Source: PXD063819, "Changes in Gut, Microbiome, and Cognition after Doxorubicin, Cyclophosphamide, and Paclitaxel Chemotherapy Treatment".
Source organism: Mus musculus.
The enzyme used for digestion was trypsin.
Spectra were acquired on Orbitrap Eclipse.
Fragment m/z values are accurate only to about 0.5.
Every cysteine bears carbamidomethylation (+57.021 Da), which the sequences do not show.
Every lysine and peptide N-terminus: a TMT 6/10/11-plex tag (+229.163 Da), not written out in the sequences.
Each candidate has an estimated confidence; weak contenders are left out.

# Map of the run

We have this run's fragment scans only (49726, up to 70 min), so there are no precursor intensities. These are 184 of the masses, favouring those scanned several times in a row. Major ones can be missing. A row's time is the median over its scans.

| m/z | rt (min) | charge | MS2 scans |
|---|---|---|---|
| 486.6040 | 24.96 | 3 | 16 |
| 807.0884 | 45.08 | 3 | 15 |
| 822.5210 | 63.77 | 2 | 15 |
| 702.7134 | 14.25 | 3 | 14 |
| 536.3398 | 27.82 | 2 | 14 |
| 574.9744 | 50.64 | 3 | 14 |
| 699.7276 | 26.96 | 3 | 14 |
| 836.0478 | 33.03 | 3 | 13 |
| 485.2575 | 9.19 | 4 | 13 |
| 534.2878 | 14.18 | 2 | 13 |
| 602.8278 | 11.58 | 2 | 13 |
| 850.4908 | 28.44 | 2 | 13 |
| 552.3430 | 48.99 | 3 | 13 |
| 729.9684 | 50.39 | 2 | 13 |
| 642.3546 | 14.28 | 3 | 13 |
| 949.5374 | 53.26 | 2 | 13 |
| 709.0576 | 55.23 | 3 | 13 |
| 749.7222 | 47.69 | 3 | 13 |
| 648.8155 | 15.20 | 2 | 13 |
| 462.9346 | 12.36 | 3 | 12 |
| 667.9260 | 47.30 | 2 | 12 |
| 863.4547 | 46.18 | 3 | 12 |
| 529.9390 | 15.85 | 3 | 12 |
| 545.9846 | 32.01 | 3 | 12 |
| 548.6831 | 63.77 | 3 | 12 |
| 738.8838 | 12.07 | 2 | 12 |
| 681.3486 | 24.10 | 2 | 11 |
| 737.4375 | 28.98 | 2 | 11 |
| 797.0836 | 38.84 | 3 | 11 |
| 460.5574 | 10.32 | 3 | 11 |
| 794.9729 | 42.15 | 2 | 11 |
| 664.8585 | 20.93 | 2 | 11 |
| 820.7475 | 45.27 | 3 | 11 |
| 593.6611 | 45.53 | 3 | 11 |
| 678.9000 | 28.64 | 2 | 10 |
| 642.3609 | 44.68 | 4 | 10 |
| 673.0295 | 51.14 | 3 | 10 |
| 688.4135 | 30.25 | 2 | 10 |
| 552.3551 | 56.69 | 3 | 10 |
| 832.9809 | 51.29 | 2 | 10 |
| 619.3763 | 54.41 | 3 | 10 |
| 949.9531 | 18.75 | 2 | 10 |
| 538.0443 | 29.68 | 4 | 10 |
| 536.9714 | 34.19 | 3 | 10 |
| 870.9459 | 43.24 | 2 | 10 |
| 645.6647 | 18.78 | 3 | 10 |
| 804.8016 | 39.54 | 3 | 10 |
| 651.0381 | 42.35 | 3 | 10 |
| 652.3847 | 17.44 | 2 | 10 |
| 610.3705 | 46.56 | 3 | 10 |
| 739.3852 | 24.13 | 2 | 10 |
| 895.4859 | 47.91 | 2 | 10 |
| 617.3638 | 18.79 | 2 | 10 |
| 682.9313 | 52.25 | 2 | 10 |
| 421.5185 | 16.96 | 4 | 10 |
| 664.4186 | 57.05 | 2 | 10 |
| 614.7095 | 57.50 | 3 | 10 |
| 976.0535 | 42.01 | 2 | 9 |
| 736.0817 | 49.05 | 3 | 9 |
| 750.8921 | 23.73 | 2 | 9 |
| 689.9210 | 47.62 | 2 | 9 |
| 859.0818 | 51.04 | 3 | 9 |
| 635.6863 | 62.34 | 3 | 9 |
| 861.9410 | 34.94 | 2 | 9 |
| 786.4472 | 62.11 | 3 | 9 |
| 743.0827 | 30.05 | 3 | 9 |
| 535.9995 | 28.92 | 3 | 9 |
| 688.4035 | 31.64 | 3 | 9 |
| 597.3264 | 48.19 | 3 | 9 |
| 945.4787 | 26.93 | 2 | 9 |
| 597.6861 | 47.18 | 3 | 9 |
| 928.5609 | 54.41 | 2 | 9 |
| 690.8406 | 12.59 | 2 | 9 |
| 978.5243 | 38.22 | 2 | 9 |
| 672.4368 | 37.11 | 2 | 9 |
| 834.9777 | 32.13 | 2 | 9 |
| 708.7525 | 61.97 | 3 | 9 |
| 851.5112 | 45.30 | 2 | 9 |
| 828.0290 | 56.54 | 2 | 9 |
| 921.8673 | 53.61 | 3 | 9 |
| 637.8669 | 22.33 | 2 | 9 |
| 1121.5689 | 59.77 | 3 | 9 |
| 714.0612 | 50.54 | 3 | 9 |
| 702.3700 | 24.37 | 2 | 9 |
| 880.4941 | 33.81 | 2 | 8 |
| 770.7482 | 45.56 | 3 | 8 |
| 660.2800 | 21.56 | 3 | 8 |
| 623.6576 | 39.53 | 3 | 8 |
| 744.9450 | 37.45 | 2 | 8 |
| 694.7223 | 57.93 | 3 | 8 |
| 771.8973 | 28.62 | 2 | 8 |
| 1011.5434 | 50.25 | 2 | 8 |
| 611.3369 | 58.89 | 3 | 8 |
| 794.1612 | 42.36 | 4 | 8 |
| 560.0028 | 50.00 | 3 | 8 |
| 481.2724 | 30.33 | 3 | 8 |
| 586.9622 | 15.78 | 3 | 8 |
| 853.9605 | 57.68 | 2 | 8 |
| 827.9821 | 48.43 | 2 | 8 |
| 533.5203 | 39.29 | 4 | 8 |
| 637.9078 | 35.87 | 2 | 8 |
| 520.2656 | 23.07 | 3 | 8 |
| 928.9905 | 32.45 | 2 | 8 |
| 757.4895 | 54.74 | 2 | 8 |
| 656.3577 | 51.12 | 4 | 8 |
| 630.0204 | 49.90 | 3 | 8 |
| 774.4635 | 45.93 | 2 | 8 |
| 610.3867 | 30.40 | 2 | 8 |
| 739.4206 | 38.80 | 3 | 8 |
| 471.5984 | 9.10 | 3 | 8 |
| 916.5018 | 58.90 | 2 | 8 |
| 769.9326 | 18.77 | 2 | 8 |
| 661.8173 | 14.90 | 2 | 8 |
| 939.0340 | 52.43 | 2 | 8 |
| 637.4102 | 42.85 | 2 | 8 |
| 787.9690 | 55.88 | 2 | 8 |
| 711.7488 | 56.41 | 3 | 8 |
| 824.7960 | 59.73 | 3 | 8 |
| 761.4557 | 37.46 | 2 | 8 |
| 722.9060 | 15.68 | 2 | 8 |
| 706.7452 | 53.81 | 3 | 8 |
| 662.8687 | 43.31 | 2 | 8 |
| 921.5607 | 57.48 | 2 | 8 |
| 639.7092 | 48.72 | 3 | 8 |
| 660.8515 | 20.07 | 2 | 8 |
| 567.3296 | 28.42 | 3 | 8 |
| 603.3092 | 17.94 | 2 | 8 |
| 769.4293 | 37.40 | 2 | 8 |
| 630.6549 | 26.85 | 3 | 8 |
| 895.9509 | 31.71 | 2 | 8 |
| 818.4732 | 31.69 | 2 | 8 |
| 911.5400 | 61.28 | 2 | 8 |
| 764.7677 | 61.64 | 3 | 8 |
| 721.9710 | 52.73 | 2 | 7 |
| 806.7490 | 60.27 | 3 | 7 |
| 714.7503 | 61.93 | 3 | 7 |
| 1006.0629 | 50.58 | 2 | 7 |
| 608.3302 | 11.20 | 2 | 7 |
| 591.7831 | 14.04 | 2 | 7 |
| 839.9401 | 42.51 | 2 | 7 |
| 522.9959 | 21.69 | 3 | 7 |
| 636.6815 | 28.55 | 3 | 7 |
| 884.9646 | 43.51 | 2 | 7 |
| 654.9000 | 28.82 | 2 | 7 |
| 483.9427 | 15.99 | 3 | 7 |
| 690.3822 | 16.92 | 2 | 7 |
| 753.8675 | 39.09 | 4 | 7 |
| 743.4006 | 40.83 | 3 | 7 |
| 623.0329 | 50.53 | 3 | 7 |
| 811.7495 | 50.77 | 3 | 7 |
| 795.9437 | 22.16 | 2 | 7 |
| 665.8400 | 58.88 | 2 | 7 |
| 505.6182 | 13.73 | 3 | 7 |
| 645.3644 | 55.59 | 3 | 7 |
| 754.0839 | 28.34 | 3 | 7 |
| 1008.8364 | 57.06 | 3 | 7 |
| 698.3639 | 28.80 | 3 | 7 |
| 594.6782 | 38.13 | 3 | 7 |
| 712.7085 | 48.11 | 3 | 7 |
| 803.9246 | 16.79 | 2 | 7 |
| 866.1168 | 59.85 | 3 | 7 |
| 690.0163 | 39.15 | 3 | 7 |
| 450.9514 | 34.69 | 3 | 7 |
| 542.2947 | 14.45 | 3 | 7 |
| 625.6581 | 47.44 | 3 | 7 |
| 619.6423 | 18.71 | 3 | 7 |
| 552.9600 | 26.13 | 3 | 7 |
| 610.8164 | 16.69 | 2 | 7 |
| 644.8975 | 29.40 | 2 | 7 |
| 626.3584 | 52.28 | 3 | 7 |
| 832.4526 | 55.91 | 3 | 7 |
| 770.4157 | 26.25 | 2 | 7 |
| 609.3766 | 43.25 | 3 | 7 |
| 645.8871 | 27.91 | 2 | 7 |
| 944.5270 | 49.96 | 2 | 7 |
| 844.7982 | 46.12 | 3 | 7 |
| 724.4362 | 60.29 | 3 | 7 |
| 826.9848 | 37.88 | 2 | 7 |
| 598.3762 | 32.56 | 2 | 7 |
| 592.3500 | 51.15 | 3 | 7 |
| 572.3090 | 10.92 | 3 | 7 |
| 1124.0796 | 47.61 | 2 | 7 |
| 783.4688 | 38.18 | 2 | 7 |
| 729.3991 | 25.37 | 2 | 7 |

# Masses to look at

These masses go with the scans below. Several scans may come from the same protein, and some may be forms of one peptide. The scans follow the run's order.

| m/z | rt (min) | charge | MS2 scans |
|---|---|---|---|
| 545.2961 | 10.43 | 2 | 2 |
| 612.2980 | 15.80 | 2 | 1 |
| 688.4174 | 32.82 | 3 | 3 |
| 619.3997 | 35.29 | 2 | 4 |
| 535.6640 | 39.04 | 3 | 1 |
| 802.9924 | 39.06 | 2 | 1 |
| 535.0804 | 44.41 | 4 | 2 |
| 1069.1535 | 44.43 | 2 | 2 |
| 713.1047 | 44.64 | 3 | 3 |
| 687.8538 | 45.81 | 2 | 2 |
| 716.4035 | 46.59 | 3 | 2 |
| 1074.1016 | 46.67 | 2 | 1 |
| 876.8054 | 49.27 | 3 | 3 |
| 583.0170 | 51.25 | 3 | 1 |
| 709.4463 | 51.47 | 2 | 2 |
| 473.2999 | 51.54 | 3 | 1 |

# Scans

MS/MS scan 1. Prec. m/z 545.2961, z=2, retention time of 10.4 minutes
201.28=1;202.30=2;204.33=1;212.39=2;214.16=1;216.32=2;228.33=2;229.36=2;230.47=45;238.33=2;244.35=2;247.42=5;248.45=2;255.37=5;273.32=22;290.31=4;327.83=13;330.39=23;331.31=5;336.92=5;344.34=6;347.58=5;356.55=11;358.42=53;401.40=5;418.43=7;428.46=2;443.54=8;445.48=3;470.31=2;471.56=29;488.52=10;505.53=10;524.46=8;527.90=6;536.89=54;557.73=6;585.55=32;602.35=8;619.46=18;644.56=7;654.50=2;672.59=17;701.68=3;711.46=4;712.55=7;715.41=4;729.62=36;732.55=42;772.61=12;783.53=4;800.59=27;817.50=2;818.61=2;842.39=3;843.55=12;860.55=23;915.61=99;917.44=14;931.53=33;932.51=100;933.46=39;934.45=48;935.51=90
Proposed peptide: QLNSGADR
Estimated probability: 0.99
Source protein: Calcium-activated chloride channel regulator 1 (Clca1, Q9D7Z6)
Peak annotations: 915.61 (b7), 358.42 (b1), 732.55 (y7), 729.62 (b5), 585.55 (b3), 471.56 (b2), 800.59 (b6), 330.39 (a1), 273.32 (y2-NH3), 619.46 (y6), 672.59 (b4), 772.61 (a6), 505.53 (y5), 602.35 (y6-NH3), 443.54 (a2), 712.55 (b5-NH3), 418.43 (y4), 644.56 (a4), 344.34 (y3-NH3), 401.40 (y4-NH3), 783.53 (b6-NH3), 290.31 (y2), 701.68 (a5), 654.50 (b4-H2O)

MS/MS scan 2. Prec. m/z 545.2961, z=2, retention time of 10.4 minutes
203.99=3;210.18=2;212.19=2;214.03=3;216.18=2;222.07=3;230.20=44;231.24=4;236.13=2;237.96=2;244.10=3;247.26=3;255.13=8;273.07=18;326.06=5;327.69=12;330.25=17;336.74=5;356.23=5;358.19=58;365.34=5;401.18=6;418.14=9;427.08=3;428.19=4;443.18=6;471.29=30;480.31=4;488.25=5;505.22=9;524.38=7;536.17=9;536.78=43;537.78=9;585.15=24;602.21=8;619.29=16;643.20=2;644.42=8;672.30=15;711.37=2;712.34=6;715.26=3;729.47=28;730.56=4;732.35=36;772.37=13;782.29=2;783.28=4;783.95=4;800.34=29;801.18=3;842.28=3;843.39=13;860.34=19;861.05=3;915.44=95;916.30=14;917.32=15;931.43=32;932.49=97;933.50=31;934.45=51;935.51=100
Same precursor as scan 1 and at about the same time. Recurring here: scan 1's b4, b5, b6, b7, y4, y5, y6 and y7.
Proposed peptide: QLNSGADR
Estimated probability: 0.99
Source protein: Calcium-activated chloride channel regulator 1 (Clca1, Q9D7Z6)
Peak annotations: 915.44 (b7), 358.19 (b1), 732.35 (y7), 471.29 (b2), 800.34 (b6), 729.47 (b5), 273.07 (y2-NH3), 330.25 (a1), 619.29 (y6), 672.30 (b4), 916.30 (b7 isotope), 772.37 (a6), 418.14 (y4), 536.17 (prec-H2O++), 505.22 (y5), 602.21 (y6-NH3), 712.34 (b5-NH3), 401.18 (y4-NH3), 488.25 (y5-NH3), 730.56 (b5 isotope), 715.26 (y7-NH3), 801.18 (b6 isotope), 711.37 (b5-H2O)

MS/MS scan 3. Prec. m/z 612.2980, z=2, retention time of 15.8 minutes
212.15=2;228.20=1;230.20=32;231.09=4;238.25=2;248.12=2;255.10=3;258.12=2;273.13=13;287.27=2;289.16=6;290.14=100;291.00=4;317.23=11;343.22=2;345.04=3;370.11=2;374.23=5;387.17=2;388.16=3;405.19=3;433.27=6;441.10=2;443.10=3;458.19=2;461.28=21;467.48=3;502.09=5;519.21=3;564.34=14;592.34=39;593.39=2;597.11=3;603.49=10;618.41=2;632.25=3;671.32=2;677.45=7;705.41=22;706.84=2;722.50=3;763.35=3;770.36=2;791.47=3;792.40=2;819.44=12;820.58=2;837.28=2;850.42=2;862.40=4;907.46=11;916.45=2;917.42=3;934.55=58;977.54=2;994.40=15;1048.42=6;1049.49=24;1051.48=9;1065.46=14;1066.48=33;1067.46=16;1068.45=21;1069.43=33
Proposed peptide: SGSMLNDDR
Estimated probability: 0.99
Source protein: Calcium-activated chloride channel regulator 1 (Clca1, Q9D7Z6)
Peak annotations: 290.14 (y2), 934.55 (b7), 592.34 (b4), 1049.49 (b8), 705.41 (b5), 461.28 (b3), 564.34 (a4), 273.13 (y2-NH3), 819.44 (b6), 317.23 (b1), 907.46 (y8), 603.49 (prec-H2O++), 677.45 (a5), 433.27 (a3), 289.16 (a1), 374.23 (b2), 388.16 (y3-NH3), 917.42 (b7-NH3), 632.25 (y5), 763.35 (y6), 791.47 (a6), 405.19 (y3), 519.21 (y4), 850.42 (y7), 593.39 (b4 isotope), 820.58 (b6 isotope), 916.45 (b7-H2O)

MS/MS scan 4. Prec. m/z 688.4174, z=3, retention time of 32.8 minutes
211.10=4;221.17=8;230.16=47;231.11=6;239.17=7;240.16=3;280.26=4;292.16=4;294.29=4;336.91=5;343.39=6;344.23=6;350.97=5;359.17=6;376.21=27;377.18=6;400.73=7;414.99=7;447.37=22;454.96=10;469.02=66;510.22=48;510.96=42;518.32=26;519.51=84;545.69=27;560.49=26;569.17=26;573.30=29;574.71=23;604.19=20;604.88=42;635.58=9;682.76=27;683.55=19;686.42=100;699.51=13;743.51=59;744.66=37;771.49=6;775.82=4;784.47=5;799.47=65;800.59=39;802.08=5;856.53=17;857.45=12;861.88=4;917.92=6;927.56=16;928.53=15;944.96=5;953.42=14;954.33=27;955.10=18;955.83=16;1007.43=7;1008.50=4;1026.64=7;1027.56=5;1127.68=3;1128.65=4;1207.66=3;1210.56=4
Proposed peptide: QSGAIIHTVALGPAAAK
Estimated probability: 0.99
Source protein: Calcium-activated chloride channel regulator 1 (Clca1, Q9D7Z6)
Peak annotations: 686.42 (y5 or b5), 519.51 (b8++), 469.02 (b7++), 799.47 (b6), 743.51 (y6), 510.22 (b8-H2O++), 800.59 (b6 isotope), 744.66 (y6 isotope), 573.30 (b4), 376.21 (y1), 682.76 (prec-H2O+++), 569.17 (b9++), 518.32 (y3), 447.37 (y2), 604.19 (b10++), 856.53 (y7), 927.56 (y8), 857.45 (y7 isotope), 1026.64 (y9), 771.49 (a6), 377.18 (y1 isotope), 359.17 (y1-NH3), 1027.56 (y9 isotope), 1207.66 (b10), 1127.68 (y10)

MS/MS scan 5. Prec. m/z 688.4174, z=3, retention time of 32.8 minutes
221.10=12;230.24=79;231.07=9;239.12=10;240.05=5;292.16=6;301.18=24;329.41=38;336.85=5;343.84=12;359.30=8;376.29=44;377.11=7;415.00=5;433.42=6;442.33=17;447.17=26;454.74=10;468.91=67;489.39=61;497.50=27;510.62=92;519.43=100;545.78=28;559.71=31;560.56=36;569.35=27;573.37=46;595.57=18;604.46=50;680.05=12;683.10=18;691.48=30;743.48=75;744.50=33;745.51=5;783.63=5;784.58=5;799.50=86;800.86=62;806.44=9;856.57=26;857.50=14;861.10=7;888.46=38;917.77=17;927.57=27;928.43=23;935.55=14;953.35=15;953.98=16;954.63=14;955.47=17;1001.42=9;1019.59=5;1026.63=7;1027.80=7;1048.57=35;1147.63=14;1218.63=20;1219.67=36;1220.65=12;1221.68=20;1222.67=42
Same precursor as scan 4 and at about the same time. Shared peaks include that scan's b7++, b8++, b10++, y1, y6, y7, y8 and y9.
Proposed peptide: QSGAIIHTVALGPAAAK
Estimated probability: 0.99
Source protein: Calcium-activated chloride channel regulator 1 (Clca1, Q9D7Z6)
Peak annotations: 519.43 (b8++), 799.50 (b6), 743.48 (y6), 468.91 (b7++), 604.46 (b10++), 573.37 (b4), 376.29 (y1), 744.50 (y6 isotope), 927.57 (y8), 856.57 (y7), 595.57 (b10-H2O++), 857.50 (y7 isotope), 343.84 (y5++ or b5++), 359.30 (y1-NH3), 377.11 (y1 isotope), 1026.63 (y9), 1019.59 (b8-H2O)

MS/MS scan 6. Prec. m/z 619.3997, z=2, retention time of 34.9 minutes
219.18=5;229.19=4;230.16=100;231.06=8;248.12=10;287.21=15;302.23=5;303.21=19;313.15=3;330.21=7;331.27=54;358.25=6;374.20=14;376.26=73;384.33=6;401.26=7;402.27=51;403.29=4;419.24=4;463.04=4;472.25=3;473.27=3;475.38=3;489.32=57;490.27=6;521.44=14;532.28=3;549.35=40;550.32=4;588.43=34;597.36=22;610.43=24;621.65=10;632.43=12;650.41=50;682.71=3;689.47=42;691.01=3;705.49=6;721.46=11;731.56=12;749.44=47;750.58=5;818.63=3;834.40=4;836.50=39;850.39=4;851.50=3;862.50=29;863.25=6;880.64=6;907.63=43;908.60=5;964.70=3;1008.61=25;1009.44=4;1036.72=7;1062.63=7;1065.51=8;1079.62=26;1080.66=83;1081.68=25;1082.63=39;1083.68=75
Proposed peptide: TAFTVIK
Estimated probability: 0.99
Source protein: Calcium-activated chloride channel regulator 1 (Clca1, Q9D7Z6)
Peak annotations: 376.26 (y1), 489.32 (y2), 331.27 (b1), 402.27 (b2), 650.41 (b4), 749.44 (b5), 907.63 (y6), 689.47 (y4), 549.35 (b3), 836.50 (y5), 588.43 (y3), 862.50 (b6), 610.43 (prec-H2O++), 303.21 (a1), 374.20 (a2), 521.44 (a3), 731.56 (b5-H2O), 632.43 (b4-H2O), 721.46 (a5), 490.27 (y2 isotope), 358.25 (y1-H2O), 384.33 (b2-H2O), 750.58 (b5 isotope), 908.60 (y6 isotope), 403.29 (b2 isotope), 550.32 (b3 isotope), 532.28 (b3-NH3), 818.63 (y5-H2O), 472.25 (y2-NH3)

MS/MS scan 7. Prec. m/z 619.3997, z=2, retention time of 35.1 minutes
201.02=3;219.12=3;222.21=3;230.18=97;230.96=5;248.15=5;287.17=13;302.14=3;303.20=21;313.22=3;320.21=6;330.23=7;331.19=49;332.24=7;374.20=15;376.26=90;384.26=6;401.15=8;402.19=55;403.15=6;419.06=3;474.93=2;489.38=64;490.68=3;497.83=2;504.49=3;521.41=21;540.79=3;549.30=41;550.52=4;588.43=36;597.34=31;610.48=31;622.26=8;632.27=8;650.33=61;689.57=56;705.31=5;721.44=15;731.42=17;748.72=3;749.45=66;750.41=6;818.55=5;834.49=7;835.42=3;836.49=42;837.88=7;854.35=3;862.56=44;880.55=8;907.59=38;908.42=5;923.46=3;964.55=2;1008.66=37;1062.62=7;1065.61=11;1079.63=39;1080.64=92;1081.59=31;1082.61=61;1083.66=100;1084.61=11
The same precursor as scan 6 and at about the same time. Shared peaks include scan 6's b5, b6, y1, y2, y3, y4, y5 and y6.
Proposed peptide: TAFTVIK
Estimated probability: 0.99
Source protein: Calcium-activated chloride channel regulator 1 (Clca1, Q9D7Z6)
Peak annotations: 376.26 (y1), 749.45 (b5), 489.38 (y2), 650.33 (b4), 689.57 (y4), 402.19 (b2), 331.19 (b1), 862.56 (b6), 836.49 (y5), 549.30 (b3), 907.59 (y6), 588.43 (y3), 610.48 (prec-H2O++), 521.41 (a3), 303.20 (a1), 731.42 (b5-H2O), 721.44 (a5), 374.20 (a2), 632.27 (b4-H2O), 834.49 (a6), 750.41 (b5 isotope), 384.26 (b2-H2O), 403.15 (b2 isotope), 908.42 (y6 isotope), 818.55 (y5-H2O)

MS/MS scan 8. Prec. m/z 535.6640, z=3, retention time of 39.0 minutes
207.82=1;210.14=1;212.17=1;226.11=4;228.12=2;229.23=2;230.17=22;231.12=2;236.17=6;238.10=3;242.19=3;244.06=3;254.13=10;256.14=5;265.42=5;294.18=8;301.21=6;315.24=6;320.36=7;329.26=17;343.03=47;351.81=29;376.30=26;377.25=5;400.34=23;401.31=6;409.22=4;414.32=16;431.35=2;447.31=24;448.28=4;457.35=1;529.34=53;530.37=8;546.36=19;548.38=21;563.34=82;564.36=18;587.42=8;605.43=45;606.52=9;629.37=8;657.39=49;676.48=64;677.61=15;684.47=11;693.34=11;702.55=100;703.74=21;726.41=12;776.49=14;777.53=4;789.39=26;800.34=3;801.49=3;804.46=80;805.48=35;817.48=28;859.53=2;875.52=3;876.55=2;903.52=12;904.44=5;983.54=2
Proposed peptide: VAYLQVPGTAK
Estimated probability: 0.99
Source protein: Calcium-activated chloride channel regulator 1 (Clca1, Q9D7Z6)
Peak annotations: 702.55 (y5), 563.34 (b3), 804.46 (b5), 676.48 (b4), 529.34 (b8++), 605.43 (y4), 805.48 (b5 isotope), 351.81 (y5++), 376.30 (y1), 447.31 (y2), 400.34 (b2), 548.38 (y3), 703.74 (y5 isotope), 546.36 (b3-NH3), 564.36 (b3 isotope), 329.26 (b1), 677.61 (b4 isotope), 903.52 (b6), 684.47 (y5-H2O), 606.52 (y4 isotope), 587.42 (y4-H2O), 301.21 (a1), 377.25 (y1 isotope), 904.44 (b6 isotope), 448.28 (y2 isotope), 801.49 (y6)

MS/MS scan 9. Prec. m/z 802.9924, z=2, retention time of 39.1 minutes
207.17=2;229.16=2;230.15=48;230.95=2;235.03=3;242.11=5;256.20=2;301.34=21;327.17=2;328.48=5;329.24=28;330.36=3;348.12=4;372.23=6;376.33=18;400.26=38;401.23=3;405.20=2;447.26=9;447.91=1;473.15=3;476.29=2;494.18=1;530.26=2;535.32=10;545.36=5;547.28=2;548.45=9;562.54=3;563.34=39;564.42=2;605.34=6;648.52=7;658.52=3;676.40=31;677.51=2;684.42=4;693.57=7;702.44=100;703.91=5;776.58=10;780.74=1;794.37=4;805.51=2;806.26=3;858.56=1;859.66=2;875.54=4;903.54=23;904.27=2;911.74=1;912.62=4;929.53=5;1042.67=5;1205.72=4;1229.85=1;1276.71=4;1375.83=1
The same neutral mass as scan 8, at another charge and at about the same time. Shared peaks include scan 8's b3, b4, b6, y1, y2, y3, y4 and y5.
Proposed peptide: VAYLQVPGTAK
Estimated probability: 0.99
Source protein: Calcium-activated chloride channel regulator 1 (Clca1, Q9D7Z6)
Peak annotations: 702.44 (y5), 563.34 (b3), 400.26 (b2), 676.40 (b4), 329.24 (b1), 903.54 (b6), 301.34 (a1), 376.33 (y1), 776.58 (a5), 535.32 (a3), 447.26 (y2), 548.45 (y3), 648.52 (a4), 605.34 (y4), 372.23 (a2), 545.36 (b3-H2O), 1042.67 (y8), 929.53 (y7), 875.54 (a6), 912.62 (y7-NH3), 684.42 (y5-H2O), 1205.72 (y9), 1276.71 (y10), 658.52 (b4-H2O), 564.42 (b3 isotope), 677.51 (b4 isotope)

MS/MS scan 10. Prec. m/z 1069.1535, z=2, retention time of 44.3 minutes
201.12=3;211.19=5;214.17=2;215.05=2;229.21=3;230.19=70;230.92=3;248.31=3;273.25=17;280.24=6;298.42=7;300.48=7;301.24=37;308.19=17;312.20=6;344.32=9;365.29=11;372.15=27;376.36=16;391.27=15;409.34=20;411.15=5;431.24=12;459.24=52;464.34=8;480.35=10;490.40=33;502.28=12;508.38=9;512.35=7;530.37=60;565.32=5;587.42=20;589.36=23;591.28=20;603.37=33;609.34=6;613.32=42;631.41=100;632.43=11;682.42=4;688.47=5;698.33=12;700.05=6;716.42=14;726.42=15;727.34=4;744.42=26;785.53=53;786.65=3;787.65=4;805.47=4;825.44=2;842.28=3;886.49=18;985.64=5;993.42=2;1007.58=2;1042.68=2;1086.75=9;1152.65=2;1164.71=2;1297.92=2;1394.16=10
Proposed peptide: AASATLPPITVTPVVNK
Estimated probability: 0.99
Source protein: Calcium-activated chloride channel regulator 1 (Clca1, Q9D7Z6)
Peak annotations: 631.41 (b5), 530.37 (b4), 785.53 (y5), 459.24 (b3), 613.32 (b5-H2O), 301.24 (b1), 603.37 (a5), 490.40 (y2), 372.15 (b2), 744.42 (b6), 589.36 (y3), 886.49 (y6), 273.25 (a1), 376.36 (y1), 726.42 (b6-H2O), 716.42 (a6), 431.24 (a3), 502.28 (a4), 632.43 (b5 isotope), 1086.75 (y8), 344.32 (a2), 512.35 (b4-H2O), 985.64 (y7), 688.47 (y4), 727.34 (b6-H2O isotope), 786.65 (y5 isotope), 1152.65 (b10)

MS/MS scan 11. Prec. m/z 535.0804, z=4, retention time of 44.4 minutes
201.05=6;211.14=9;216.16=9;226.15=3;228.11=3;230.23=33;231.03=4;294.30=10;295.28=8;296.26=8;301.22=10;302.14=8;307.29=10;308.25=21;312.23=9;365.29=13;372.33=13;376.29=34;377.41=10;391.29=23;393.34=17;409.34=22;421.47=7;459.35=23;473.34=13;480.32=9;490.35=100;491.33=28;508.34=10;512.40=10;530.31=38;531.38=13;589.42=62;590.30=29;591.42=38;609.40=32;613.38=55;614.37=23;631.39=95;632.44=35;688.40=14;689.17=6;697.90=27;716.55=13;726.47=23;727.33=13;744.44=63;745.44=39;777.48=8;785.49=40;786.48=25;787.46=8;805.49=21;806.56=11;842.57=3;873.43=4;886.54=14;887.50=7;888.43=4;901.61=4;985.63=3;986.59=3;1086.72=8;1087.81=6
The same neutral mass as scan 10, at another charge and at about the same time. The peaks in common include scan 10's y1, y2, y3, y4, y5, y6, y7 and y8.
Proposed peptide: AASATLPPITVTPVVNK
Estimated probability: 0.99
Source protein: Calcium-activated chloride channel regulator 1 (Clca1, Q9D7Z6)
Peak annotations: 490.35 (y2), 631.39 (b5), 744.44 (b6), 589.42 (y3), 613.38 (b5-H2O), 785.49 (y5), 745.44 (b6 isotope), 530.31 (b4), 632.44 (b5 isotope), 376.29 (y1), 590.30 (y3 isotope), 491.33 (y2 isotope), 697.90 (y11++), 786.48 (y5 isotope), 614.37 (b5-H2O isotope), 726.47 (b6-H2O), 459.35 (b3), 393.34 (y5++), 886.54 (y6), 688.40 (y4), 372.33 (b2), 531.38 (b4 isotope), 727.33 (b6-H2O isotope), 473.34 (y2-NH3), 716.55 (b13-H2O++ or a6), 512.40 (b4-H2O), 301.22 (b1), 377.41 (y1 isotope), 1086.72 (y8), 421.47 (b7++), 887.50 (y6 isotope), 1087.81 (y8 isotope), 985.63 (y7)

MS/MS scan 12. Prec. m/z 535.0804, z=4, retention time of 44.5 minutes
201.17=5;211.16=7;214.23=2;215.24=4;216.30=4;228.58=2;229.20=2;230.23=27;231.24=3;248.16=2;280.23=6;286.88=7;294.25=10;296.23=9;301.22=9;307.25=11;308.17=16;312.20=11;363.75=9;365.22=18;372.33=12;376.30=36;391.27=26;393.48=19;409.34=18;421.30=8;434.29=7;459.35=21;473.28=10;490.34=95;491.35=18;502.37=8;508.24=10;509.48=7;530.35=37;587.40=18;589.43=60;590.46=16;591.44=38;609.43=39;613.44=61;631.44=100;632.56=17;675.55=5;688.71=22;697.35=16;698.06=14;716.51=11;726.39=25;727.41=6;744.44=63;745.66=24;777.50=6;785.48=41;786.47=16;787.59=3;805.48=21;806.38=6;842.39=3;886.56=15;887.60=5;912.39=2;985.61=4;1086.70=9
The same precursor as scan 11 and at about the same time. Shared peaks include that scan's y1, y2, y3, y5, y5++, y6, y7 and y8.
Proposed peptide: AASATLPPITVTPVVNK
Estimated probability: 0.99
Source protein: Calcium-activated chloride channel regulator 1 (Clca1, Q9D7Z6)
Peak annotations: 631.44 (b5), 490.34 (y2), 744.44 (b6), 613.44 (b5-H2O), 589.43 (y3), 785.48 (y5), 591.44 (y9-H2O++), 530.35 (b4), 376.30 (y1), 726.39 (b6-H2O), 459.35 (b3), 393.48 (y5++), 491.35 (y2 isotope), 632.56 (b5 isotope), 786.47 (y5 isotope), 697.35 (y11++), 590.46 (y3 isotope), 886.56 (y6), 372.33 (b2), 716.51 (a6 or b13-H2O++), 473.28 (y2-NH3), 1086.70 (y8), 301.22 (b1), 502.37 (a4), 727.41 (b6-H2O isotope), 887.60 (y6 isotope), 985.61 (y7)

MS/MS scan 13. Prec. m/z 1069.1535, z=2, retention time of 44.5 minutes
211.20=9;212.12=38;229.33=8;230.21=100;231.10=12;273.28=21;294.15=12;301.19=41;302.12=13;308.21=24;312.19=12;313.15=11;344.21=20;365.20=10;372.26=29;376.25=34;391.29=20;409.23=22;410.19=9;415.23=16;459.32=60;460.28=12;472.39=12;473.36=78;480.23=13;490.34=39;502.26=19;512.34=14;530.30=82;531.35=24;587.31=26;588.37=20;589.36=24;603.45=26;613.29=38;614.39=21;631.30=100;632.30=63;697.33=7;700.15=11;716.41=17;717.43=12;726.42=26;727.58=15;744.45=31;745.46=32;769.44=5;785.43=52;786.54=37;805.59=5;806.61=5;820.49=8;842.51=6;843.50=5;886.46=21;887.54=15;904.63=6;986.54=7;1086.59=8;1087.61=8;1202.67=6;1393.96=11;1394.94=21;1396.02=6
The same precursor as scan 10 and at about the same time. The peaks in common include that scan's b5, b6, y1, y2, y3, y5, y6 and y8.
Proposed peptide: AASATLPPITVTPVVNK
Estimated probability: 0.99
Source protein: Calcium-activated chloride channel regulator 1 (Clca1, Q9D7Z6)
Peak annotations: 631.30 (b5), 530.30 (b4), 459.32 (b3), 785.43 (y5), 301.19 (b1), 490.34 (y2), 613.29 (b5-H2O), 376.25 (y1), 744.45 (b6), 372.26 (b2), 603.45 (a5), 726.42 (b6-H2O), 589.36 (y3), 531.35 (b4 isotope), 273.28 (a1), 886.46 (y6), 344.21 (a2), 502.26 (a4), 716.41 (a6), 727.58 (b6-H2O isotope), 887.54 (y6 isotope), 512.34 (b4-H2O), 460.28 (b3 isotope), 1393.96 (y11), 1086.59 (y8), 697.33 (y11++)

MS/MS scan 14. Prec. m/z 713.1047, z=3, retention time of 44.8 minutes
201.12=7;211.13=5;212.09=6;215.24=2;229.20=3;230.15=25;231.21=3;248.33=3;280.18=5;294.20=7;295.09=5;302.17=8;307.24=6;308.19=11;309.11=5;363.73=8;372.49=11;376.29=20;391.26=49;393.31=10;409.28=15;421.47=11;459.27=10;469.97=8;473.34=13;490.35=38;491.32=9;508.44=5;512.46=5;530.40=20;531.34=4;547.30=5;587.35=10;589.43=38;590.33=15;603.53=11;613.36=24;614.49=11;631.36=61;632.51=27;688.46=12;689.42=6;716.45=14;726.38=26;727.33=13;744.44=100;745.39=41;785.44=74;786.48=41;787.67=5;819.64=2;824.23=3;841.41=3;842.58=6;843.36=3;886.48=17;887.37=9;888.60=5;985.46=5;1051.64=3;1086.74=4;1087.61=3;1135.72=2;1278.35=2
The same neutral mass as scan 10, at another charge. Recurring here: scan 10's b6, y1, y2, y3, y4, y5, y6 and y8.
Proposed peptide: AASATLPPITVTPVVNK
Estimated probability: 0.99
Source protein: Calcium-activated chloride channel regulator 1 (Clca1, Q9D7Z6)
Peak annotations: 744.44 (b6), 785.44 (y5), 631.36 (b5), 786.48 (y5 isotope), 745.39 (b6 isotope), 490.35 (y2), 589.43 (y3), 632.51 (b5 isotope), 726.38 (b6-H2O), 230.15 (b3++), 613.36 (b5-H2O), 530.40 (b4), 376.29 (y1), 886.48 (y6), 590.33 (y3 isotope), 716.45 (a6 or b13-H2O++), 727.33 (b6-H2O isotope), 473.34 (y2-NH3), 688.46 (y4), 421.47 (b7++), 614.49 (b5-H2O isotope), 393.31 (y5++), 459.27 (b3), 491.32 (y2 isotope), 887.37 (y6 isotope), 469.97 (b8++), 689.42 (y4 isotope), 531.34 (b4 isotope), 1086.74 (y8), 1051.64 (b9), 841.41 (b7)

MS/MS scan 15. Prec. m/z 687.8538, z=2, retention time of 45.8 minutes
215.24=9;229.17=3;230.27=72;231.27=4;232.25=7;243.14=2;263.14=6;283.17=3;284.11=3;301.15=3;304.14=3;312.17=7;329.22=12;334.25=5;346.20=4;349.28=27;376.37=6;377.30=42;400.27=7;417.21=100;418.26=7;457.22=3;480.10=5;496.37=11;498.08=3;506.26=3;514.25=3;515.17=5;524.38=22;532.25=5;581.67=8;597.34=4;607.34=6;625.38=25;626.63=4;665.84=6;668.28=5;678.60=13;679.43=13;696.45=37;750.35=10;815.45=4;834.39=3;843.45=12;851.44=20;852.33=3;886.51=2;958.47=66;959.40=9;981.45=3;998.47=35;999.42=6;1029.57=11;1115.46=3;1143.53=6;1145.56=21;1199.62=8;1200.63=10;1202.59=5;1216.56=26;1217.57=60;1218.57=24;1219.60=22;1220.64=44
Proposed peptide: FFTAFDANGR
Estimated probability: 0.99
Source protein: Calcium-activated chloride channel regulator 1 (Clca1, Q9D7Z6)
Peak annotations: 417.21 (y4), 958.47 (b6), 377.30 (b1), 696.45 (b4), 998.47 (y9), 349.28 (a1), 625.38 (b3), 524.38 (b2), 851.44 (y8), 843.45 (b5), 329.22 (y3-NH3), 1029.57 (b7), 496.37 (a2), 1200.63 (b9), 750.35 (y7), 959.40 (b6 isotope), 215.24 (y2-NH3), 418.26 (y4 isotope), 232.25 (y2), 400.27 (y4-NH3), 1143.53 (b8), 607.34 (b3-H2O), 999.42 (y9 isotope), 532.25 (y5), 515.17 (y5-NH3), 597.34 (a3), 346.20 (y3), 506.26 (b2-H2O), 981.45 (y9-NH3), 514.25 (y5-H2O), 852.33 (y8 isotope), 834.39 (y8-NH3)

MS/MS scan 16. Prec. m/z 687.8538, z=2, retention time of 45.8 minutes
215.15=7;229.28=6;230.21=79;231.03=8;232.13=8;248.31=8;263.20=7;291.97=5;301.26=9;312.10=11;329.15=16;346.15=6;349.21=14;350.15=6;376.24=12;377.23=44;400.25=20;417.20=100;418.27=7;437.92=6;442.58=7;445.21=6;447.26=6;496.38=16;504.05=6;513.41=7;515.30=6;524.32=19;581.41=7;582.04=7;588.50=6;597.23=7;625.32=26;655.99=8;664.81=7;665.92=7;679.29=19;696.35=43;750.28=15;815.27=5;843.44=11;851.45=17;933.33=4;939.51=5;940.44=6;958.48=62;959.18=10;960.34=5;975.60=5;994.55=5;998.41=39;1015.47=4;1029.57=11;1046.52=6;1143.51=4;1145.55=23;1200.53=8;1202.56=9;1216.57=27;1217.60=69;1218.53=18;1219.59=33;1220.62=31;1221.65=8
Same precursor as scan 15 and at about the same time. Shared peaks include scan 15's b8, b9, y2, y3, y4, y7, y8 and y9.
Proposed peptide: FFTAFDANGR
Estimated probability: 0.99
Source protein: Calcium-activated chloride channel regulator 1 (Clca1, Q9D7Z6)
Peak annotations: 417.20 (y4), 958.48 (b6), 377.23 (b1), 696.35 (b4), 998.41 (y9), 625.32 (b3), 400.25 (y4-NH3), 524.32 (b2), 679.29 (y6), 851.45 (y8), 329.15 (y3-NH3), 496.38 (a2), 750.28 (y7), 349.21 (a1), 1029.57 (b7), 843.44 (b5), 1200.53 (b9), 232.13 (y2), 215.15 (y2-NH3), 418.27 (y4 isotope), 346.15 (y3), 515.30 (y5-NH3), 940.44 (b6-H2O), 1143.51 (b8)

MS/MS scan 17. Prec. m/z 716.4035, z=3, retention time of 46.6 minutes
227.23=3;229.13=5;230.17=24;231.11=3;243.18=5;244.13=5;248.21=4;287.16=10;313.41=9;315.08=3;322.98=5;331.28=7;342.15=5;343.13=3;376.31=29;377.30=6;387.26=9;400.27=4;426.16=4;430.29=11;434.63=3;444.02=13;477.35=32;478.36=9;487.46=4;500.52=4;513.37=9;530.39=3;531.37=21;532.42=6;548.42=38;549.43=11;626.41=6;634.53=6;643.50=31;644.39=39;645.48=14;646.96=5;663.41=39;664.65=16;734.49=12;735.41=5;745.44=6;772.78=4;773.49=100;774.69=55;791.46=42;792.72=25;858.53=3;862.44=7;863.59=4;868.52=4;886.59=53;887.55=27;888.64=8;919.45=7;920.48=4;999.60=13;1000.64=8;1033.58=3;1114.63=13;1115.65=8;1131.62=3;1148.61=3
Proposed peptide: TVTLELLDNGAGADATK
Estimated probability: 0.99
Source protein: Calcium-activated chloride channel regulator 1 (Clca1, Q9D7Z6)
Peak annotations: 773.49 (b5), 886.59 (b6 or b16++), 791.46 (y6), 663.41 (y4), 644.39 (b4), 548.42 (y3), 477.35 (y2), 643.50 (b10++), 376.31 (y1), 531.37 (b3), 645.48 (b4 isotope), 999.60 (b7), 444.02 (b6++), 1114.63 (b8), 734.49 (y5), 549.43 (y3 isotope), 430.29 (b2), 478.36 (y2 isotope), 387.26 (b5++ or y6-H2O++), 513.37 (b3-H2O), 1000.64 (b7 isotope), 1115.65 (b8 isotope), 862.44 (y7), 331.28 (b1), 919.45 (y8), 532.42 (b3 isotope), 626.41 (b4-H2O), 377.30 (y1 isotope), 735.41 (y5 isotope), 868.52 (b6-H2O), 863.59 (y7 isotope), 920.48 (y8 isotope), 858.53 (a6), 1148.61 (y10), 1033.58 (y9), 530.39 (y3-H2O)

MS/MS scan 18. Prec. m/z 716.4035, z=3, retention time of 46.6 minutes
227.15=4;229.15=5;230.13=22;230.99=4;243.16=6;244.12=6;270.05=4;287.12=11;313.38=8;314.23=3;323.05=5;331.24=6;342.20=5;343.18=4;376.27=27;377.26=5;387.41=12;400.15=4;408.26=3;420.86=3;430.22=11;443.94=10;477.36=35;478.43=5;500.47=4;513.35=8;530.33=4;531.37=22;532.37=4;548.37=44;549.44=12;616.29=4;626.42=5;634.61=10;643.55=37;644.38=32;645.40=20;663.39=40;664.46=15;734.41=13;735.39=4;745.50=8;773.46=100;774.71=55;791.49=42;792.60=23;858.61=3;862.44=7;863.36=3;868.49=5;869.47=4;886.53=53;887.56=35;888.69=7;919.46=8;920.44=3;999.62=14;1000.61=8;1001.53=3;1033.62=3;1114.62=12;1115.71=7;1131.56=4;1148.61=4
Same precursor as scan 17 and at about the same time. The peaks in common include scan 17's y3, y4, y5, y6, y7, y8, y9 and y10.
Proposed peptide: TVTLELLDNGAGADATK
Estimated probability: 0.99
Source protein: Calcium-activated chloride channel regulator 1 (Clca1, Q9D7Z6)
Peak annotations: 773.46 (b5), 886.53 (b6 or b16++), 548.37 (y3), 791.49 (y6), 663.39 (y4), 643.55 (b10++), 477.36 (y2), 376.27 (y1), 792.60 (y6 isotope), 531.37 (b3), 664.46 (y4 isotope), 999.62 (b7), 734.41 (y5), 549.44 (y3 isotope), 1114.62 (b8), 387.41 (b5++ or y6-H2O++), 430.22 (b2), 443.94 (b6++), 634.61 (b10-H2O++), 513.35 (b3-H2O), 745.50 (a5), 1000.61 (b7 isotope), 919.46 (y8), 1115.71 (b8 isotope), 862.44 (y7), 331.24 (b1), 377.26 (y1 isotope), 478.43 (y2 isotope), 626.42 (b4-H2O), 868.49 (b6-H2O), 735.39 (y5 isotope), 530.33 (y3-H2O), 1148.61 (y10), 532.37 (b3 isotope), 1131.56 (y10-NH3), 920.44 (y8 isotope), 1033.62 (y9), 863.36 (y7 isotope)

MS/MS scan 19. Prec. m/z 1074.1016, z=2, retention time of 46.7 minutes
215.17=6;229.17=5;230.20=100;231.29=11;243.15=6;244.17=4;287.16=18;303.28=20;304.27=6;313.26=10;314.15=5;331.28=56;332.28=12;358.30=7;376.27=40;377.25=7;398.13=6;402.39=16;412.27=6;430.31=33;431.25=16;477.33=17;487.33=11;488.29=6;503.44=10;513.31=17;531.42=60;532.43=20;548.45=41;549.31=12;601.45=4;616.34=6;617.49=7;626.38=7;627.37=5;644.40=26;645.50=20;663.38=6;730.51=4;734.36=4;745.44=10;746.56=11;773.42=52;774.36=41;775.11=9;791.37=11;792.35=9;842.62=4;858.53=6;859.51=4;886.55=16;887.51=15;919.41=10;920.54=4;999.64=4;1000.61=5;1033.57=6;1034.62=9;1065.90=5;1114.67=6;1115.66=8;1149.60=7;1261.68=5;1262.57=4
The same neutral mass as scan 17, at another charge and at about the same time. The peaks in common include that scan's y1, y2, y3, y4, y5, y6, y8 and y9.
Proposed peptide: TVTLELLDNGAGADATK
Estimated probability: 0.99
Source protein: Calcium-activated chloride channel regulator 1 (Clca1, Q9D7Z6)
Peak annotations: 531.42 (b3), 331.28 (b1), 773.42 (b5), 548.45 (y3), 376.27 (y1), 430.31 (b2), 644.40 (b4), 532.43 (b3 isotope), 303.28 (a1), 477.33 (y2), 513.31 (b3-H2O), 402.39 (a2), 886.55 (b6), 549.31 (y3 isotope), 791.37 (y6), 919.41 (y8), 503.44 (a3), 745.44 (a5), 377.25 (y1 isotope), 358.30 (y1-H2O), 626.38 (b4-H2O), 616.34 (a4), 412.27 (b2-H2O), 1033.57 (y9), 663.38 (y4), 1114.67 (b8), 858.53 (a6), 1261.68 (y11), 734.36 (y5), 920.54 (y8 isotope), 1262.57 (y11 isotope), 999.64 (b7)

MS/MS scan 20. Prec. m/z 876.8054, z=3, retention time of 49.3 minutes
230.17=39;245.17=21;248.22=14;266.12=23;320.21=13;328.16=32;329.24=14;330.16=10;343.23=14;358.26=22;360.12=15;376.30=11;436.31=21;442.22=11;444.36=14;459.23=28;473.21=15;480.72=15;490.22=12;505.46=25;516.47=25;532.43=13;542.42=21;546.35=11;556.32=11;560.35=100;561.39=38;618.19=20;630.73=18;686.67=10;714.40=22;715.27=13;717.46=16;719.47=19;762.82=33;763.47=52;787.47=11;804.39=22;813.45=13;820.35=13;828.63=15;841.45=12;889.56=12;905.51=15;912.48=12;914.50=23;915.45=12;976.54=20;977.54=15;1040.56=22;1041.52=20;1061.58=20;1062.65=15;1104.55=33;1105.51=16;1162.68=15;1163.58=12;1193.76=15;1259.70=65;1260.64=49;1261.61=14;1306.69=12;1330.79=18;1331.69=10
Proposed peptide: QTTPM[+15.9949]TAQPPAPTFSLLQIGQR
Estimated probability: 0.99
Source protein: Calcium-activated chloride channel regulator 1 (Clca1, Q9D7Z6)
Peak annotations: 560.35 (b3), 1259.70 (y11), 1260.64 (y11 isotope), 230.17 (b2++), 561.39 (b3 isotope), 1104.55 (b8), 762.82 (y14++), 459.23 (b2), 914.50 (y8), 714.40 (y6), 804.39 (b5), 358.26 (b1), 1061.58 (y9), 976.54 (b7), 1330.79 (y12), 1105.51 (b8 isotope), 1062.65 (y9 isotope), 360.12 (y3), 473.21 (y4), 977.54 (b7 isotope), 905.51 (b6), 1162.68 (y10), 715.27 (y6 isotope), 915.45 (y8 isotope), 442.22 (b2-NH3), 1331.69 (y12 isotope)

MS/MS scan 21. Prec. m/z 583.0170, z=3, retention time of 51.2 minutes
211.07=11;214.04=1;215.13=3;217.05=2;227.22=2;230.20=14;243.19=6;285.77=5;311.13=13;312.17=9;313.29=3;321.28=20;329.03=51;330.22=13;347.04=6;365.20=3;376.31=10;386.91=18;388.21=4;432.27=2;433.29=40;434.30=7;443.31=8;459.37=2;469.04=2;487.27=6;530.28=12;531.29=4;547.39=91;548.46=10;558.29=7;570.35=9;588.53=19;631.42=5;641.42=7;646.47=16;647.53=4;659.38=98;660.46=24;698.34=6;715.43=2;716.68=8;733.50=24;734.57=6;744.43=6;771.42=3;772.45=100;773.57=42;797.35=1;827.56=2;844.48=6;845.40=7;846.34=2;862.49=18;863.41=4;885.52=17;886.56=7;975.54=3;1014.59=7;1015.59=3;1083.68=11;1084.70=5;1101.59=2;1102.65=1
Proposed peptide: ASVTALIESVNGK
Estimated probability: 0.99
Source protein: Calcium-activated chloride channel regulator 1 (Clca1, Q9D7Z6)
Peak annotations: 772.45 (b6), 659.38 (b5), 547.39 (y3), 773.57 (b6 isotope), 433.29 (y2), 660.46 (b5 isotope), 733.50 (y5), 386.91 (b6++), 862.49 (y6), 885.52 (b7), 646.47 (y4), 530.28 (y3-NH3), 1083.68 (b9-H2O), 548.46 (y3 isotope), 376.31 (y1), 570.35 (b4-H2O), 443.31 (b7++), 641.42 (b5-H2O), 886.56 (b7 isotope), 1014.59 (b8), 487.27 (b3), 734.57 (y5 isotope), 844.48 (y6-H2O), 1084.70 (b9-H2O isotope), 863.41 (y6 isotope), 388.21 (b2), 531.29 (y3-NH3 isotope), 647.53 (y4 isotope), 975.54 (y7), 1015.59 (b8 isotope), 1101.59 (b9), 459.37 (a3), 1102.65 (b9 isotope)

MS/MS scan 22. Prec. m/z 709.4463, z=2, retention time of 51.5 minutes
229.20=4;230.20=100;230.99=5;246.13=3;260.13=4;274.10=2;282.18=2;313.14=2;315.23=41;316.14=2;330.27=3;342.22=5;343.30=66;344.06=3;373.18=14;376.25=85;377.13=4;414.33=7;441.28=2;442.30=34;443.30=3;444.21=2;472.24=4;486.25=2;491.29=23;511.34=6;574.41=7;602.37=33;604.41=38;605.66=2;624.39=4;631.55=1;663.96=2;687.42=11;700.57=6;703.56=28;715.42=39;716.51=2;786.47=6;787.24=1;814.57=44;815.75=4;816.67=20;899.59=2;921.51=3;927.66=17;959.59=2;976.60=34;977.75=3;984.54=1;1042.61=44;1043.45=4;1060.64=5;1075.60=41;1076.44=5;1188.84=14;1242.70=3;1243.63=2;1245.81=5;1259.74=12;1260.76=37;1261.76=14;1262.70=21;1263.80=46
Proposed peptide: IVCLVLDK
Estimated probability: 0.99
Source protein: Calcium-activated chloride channel regulator 1 (Clca1, Q9D7Z6)
Peak annotations: 376.25 (y1), 343.30 (b1), 814.57 (b5), 1042.61 (b7), 1075.60 (y7), 315.23 (a1), 715.42 (b4), 604.41 (y3), 976.60 (y6), 442.30 (b2), 602.37 (b3), 703.56 (y4), 491.29 (y2), 816.67 (y5), 927.66 (b6), 687.42 (a4), 574.41 (a3), 414.33 (a2), 700.57 (prec-H2O++), 786.47 (a5), 1076.44 (y7 isotope), 815.75 (b5 isotope), 1043.45 (b7 isotope), 377.13 (y1 isotope), 443.30 (b2 isotope), 977.75 (y6 isotope), 716.51 (b4 isotope), 959.59 (y6-NH3)

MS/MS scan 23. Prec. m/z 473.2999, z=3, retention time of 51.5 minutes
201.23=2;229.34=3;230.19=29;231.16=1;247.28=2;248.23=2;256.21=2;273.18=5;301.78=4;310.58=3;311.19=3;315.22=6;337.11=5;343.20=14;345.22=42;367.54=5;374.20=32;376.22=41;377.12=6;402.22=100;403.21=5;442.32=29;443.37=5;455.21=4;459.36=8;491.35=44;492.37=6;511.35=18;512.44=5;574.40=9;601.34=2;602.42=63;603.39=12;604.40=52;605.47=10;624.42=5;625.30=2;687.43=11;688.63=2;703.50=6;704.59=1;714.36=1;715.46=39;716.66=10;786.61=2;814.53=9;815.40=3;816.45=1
The same neutral mass as scan 22, at another charge and at about the same time. Shared peaks include scan 22's b2, b3, b4, b5, y1, y2, y3 and y4.
Proposed peptide: IVCLVLDK
Estimated probability: 0.99
Source protein: Calcium-activated chloride channel regulator 1 (Clca1, Q9D7Z6)
Peak annotations: 602.42 (b3), 604.40 (y3), 491.35 (y2), 376.22 (y1), 715.46 (b4), 442.32 (b2), 343.20 (b1 or y4-H2O++), 603.39 (b3 isotope), 687.43 (a4), 605.47 (y3 isotope), 716.66 (b4 isotope), 574.40 (a3), 814.53 (b5), 377.12 (y1 isotope), 492.37 (y2 isotope), 315.22 (a1), 703.50 (y4), 443.37 (b2 isotope), 815.40 (b5 isotope), 704.59 (y4 isotope)

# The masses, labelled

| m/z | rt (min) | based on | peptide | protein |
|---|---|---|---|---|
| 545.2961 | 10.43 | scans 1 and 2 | QLNSGADR | Clca1 |
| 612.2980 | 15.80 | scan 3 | SGSMLNDDR | Clca1 |
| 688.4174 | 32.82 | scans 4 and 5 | QSGAIIHTVALGPAAAK | Clca1 |
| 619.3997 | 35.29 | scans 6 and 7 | TAFTVIK | Clca1 |
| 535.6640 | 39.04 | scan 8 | VAYLQVPGTAK | Clca1 |
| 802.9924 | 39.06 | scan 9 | VAYLQVPGTAK | Clca1 |
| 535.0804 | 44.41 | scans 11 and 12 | AASATLPPITVTPVVNK | Clca1 |
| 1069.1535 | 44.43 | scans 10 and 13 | AASATLPPITVTPVVNK | Clca1 |
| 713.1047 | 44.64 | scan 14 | AASATLPPITVTPVVNK | Clca1 |
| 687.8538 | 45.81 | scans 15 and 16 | FFTAFDANGR | Clca1 |
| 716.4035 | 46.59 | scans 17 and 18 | TVTLELLDNGAGADATK | Clca1 |
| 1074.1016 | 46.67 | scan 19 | TVTLELLDNGAGADATK | Clca1 |
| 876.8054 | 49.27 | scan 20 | QTTPM[+15.9949]TAQPPAPTFSLLQIGQR | Clca1 |
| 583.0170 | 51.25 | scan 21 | ASVTALIESVNGK | Clca1 |
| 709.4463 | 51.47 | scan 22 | IVCLVLDK | Clca1 |
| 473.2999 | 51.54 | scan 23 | IVCLVLDK | Clca1 |

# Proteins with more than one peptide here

- Scans 1, 2, 3, 4, 5, 6, 7, 8, 9, 10, 11, 12, 13, 14, 15, 16, 17, 18, 19, 20, 21, 22 and 23: 11 peptides of Calcium-activated chloride channel regulator 1 (Clca1, Q9D7Z6). These scans cover residues 285-323, 362-369, 392-398, 428-444, 551-561, 584-600, 625-654 and 662-671 of its 913 residues.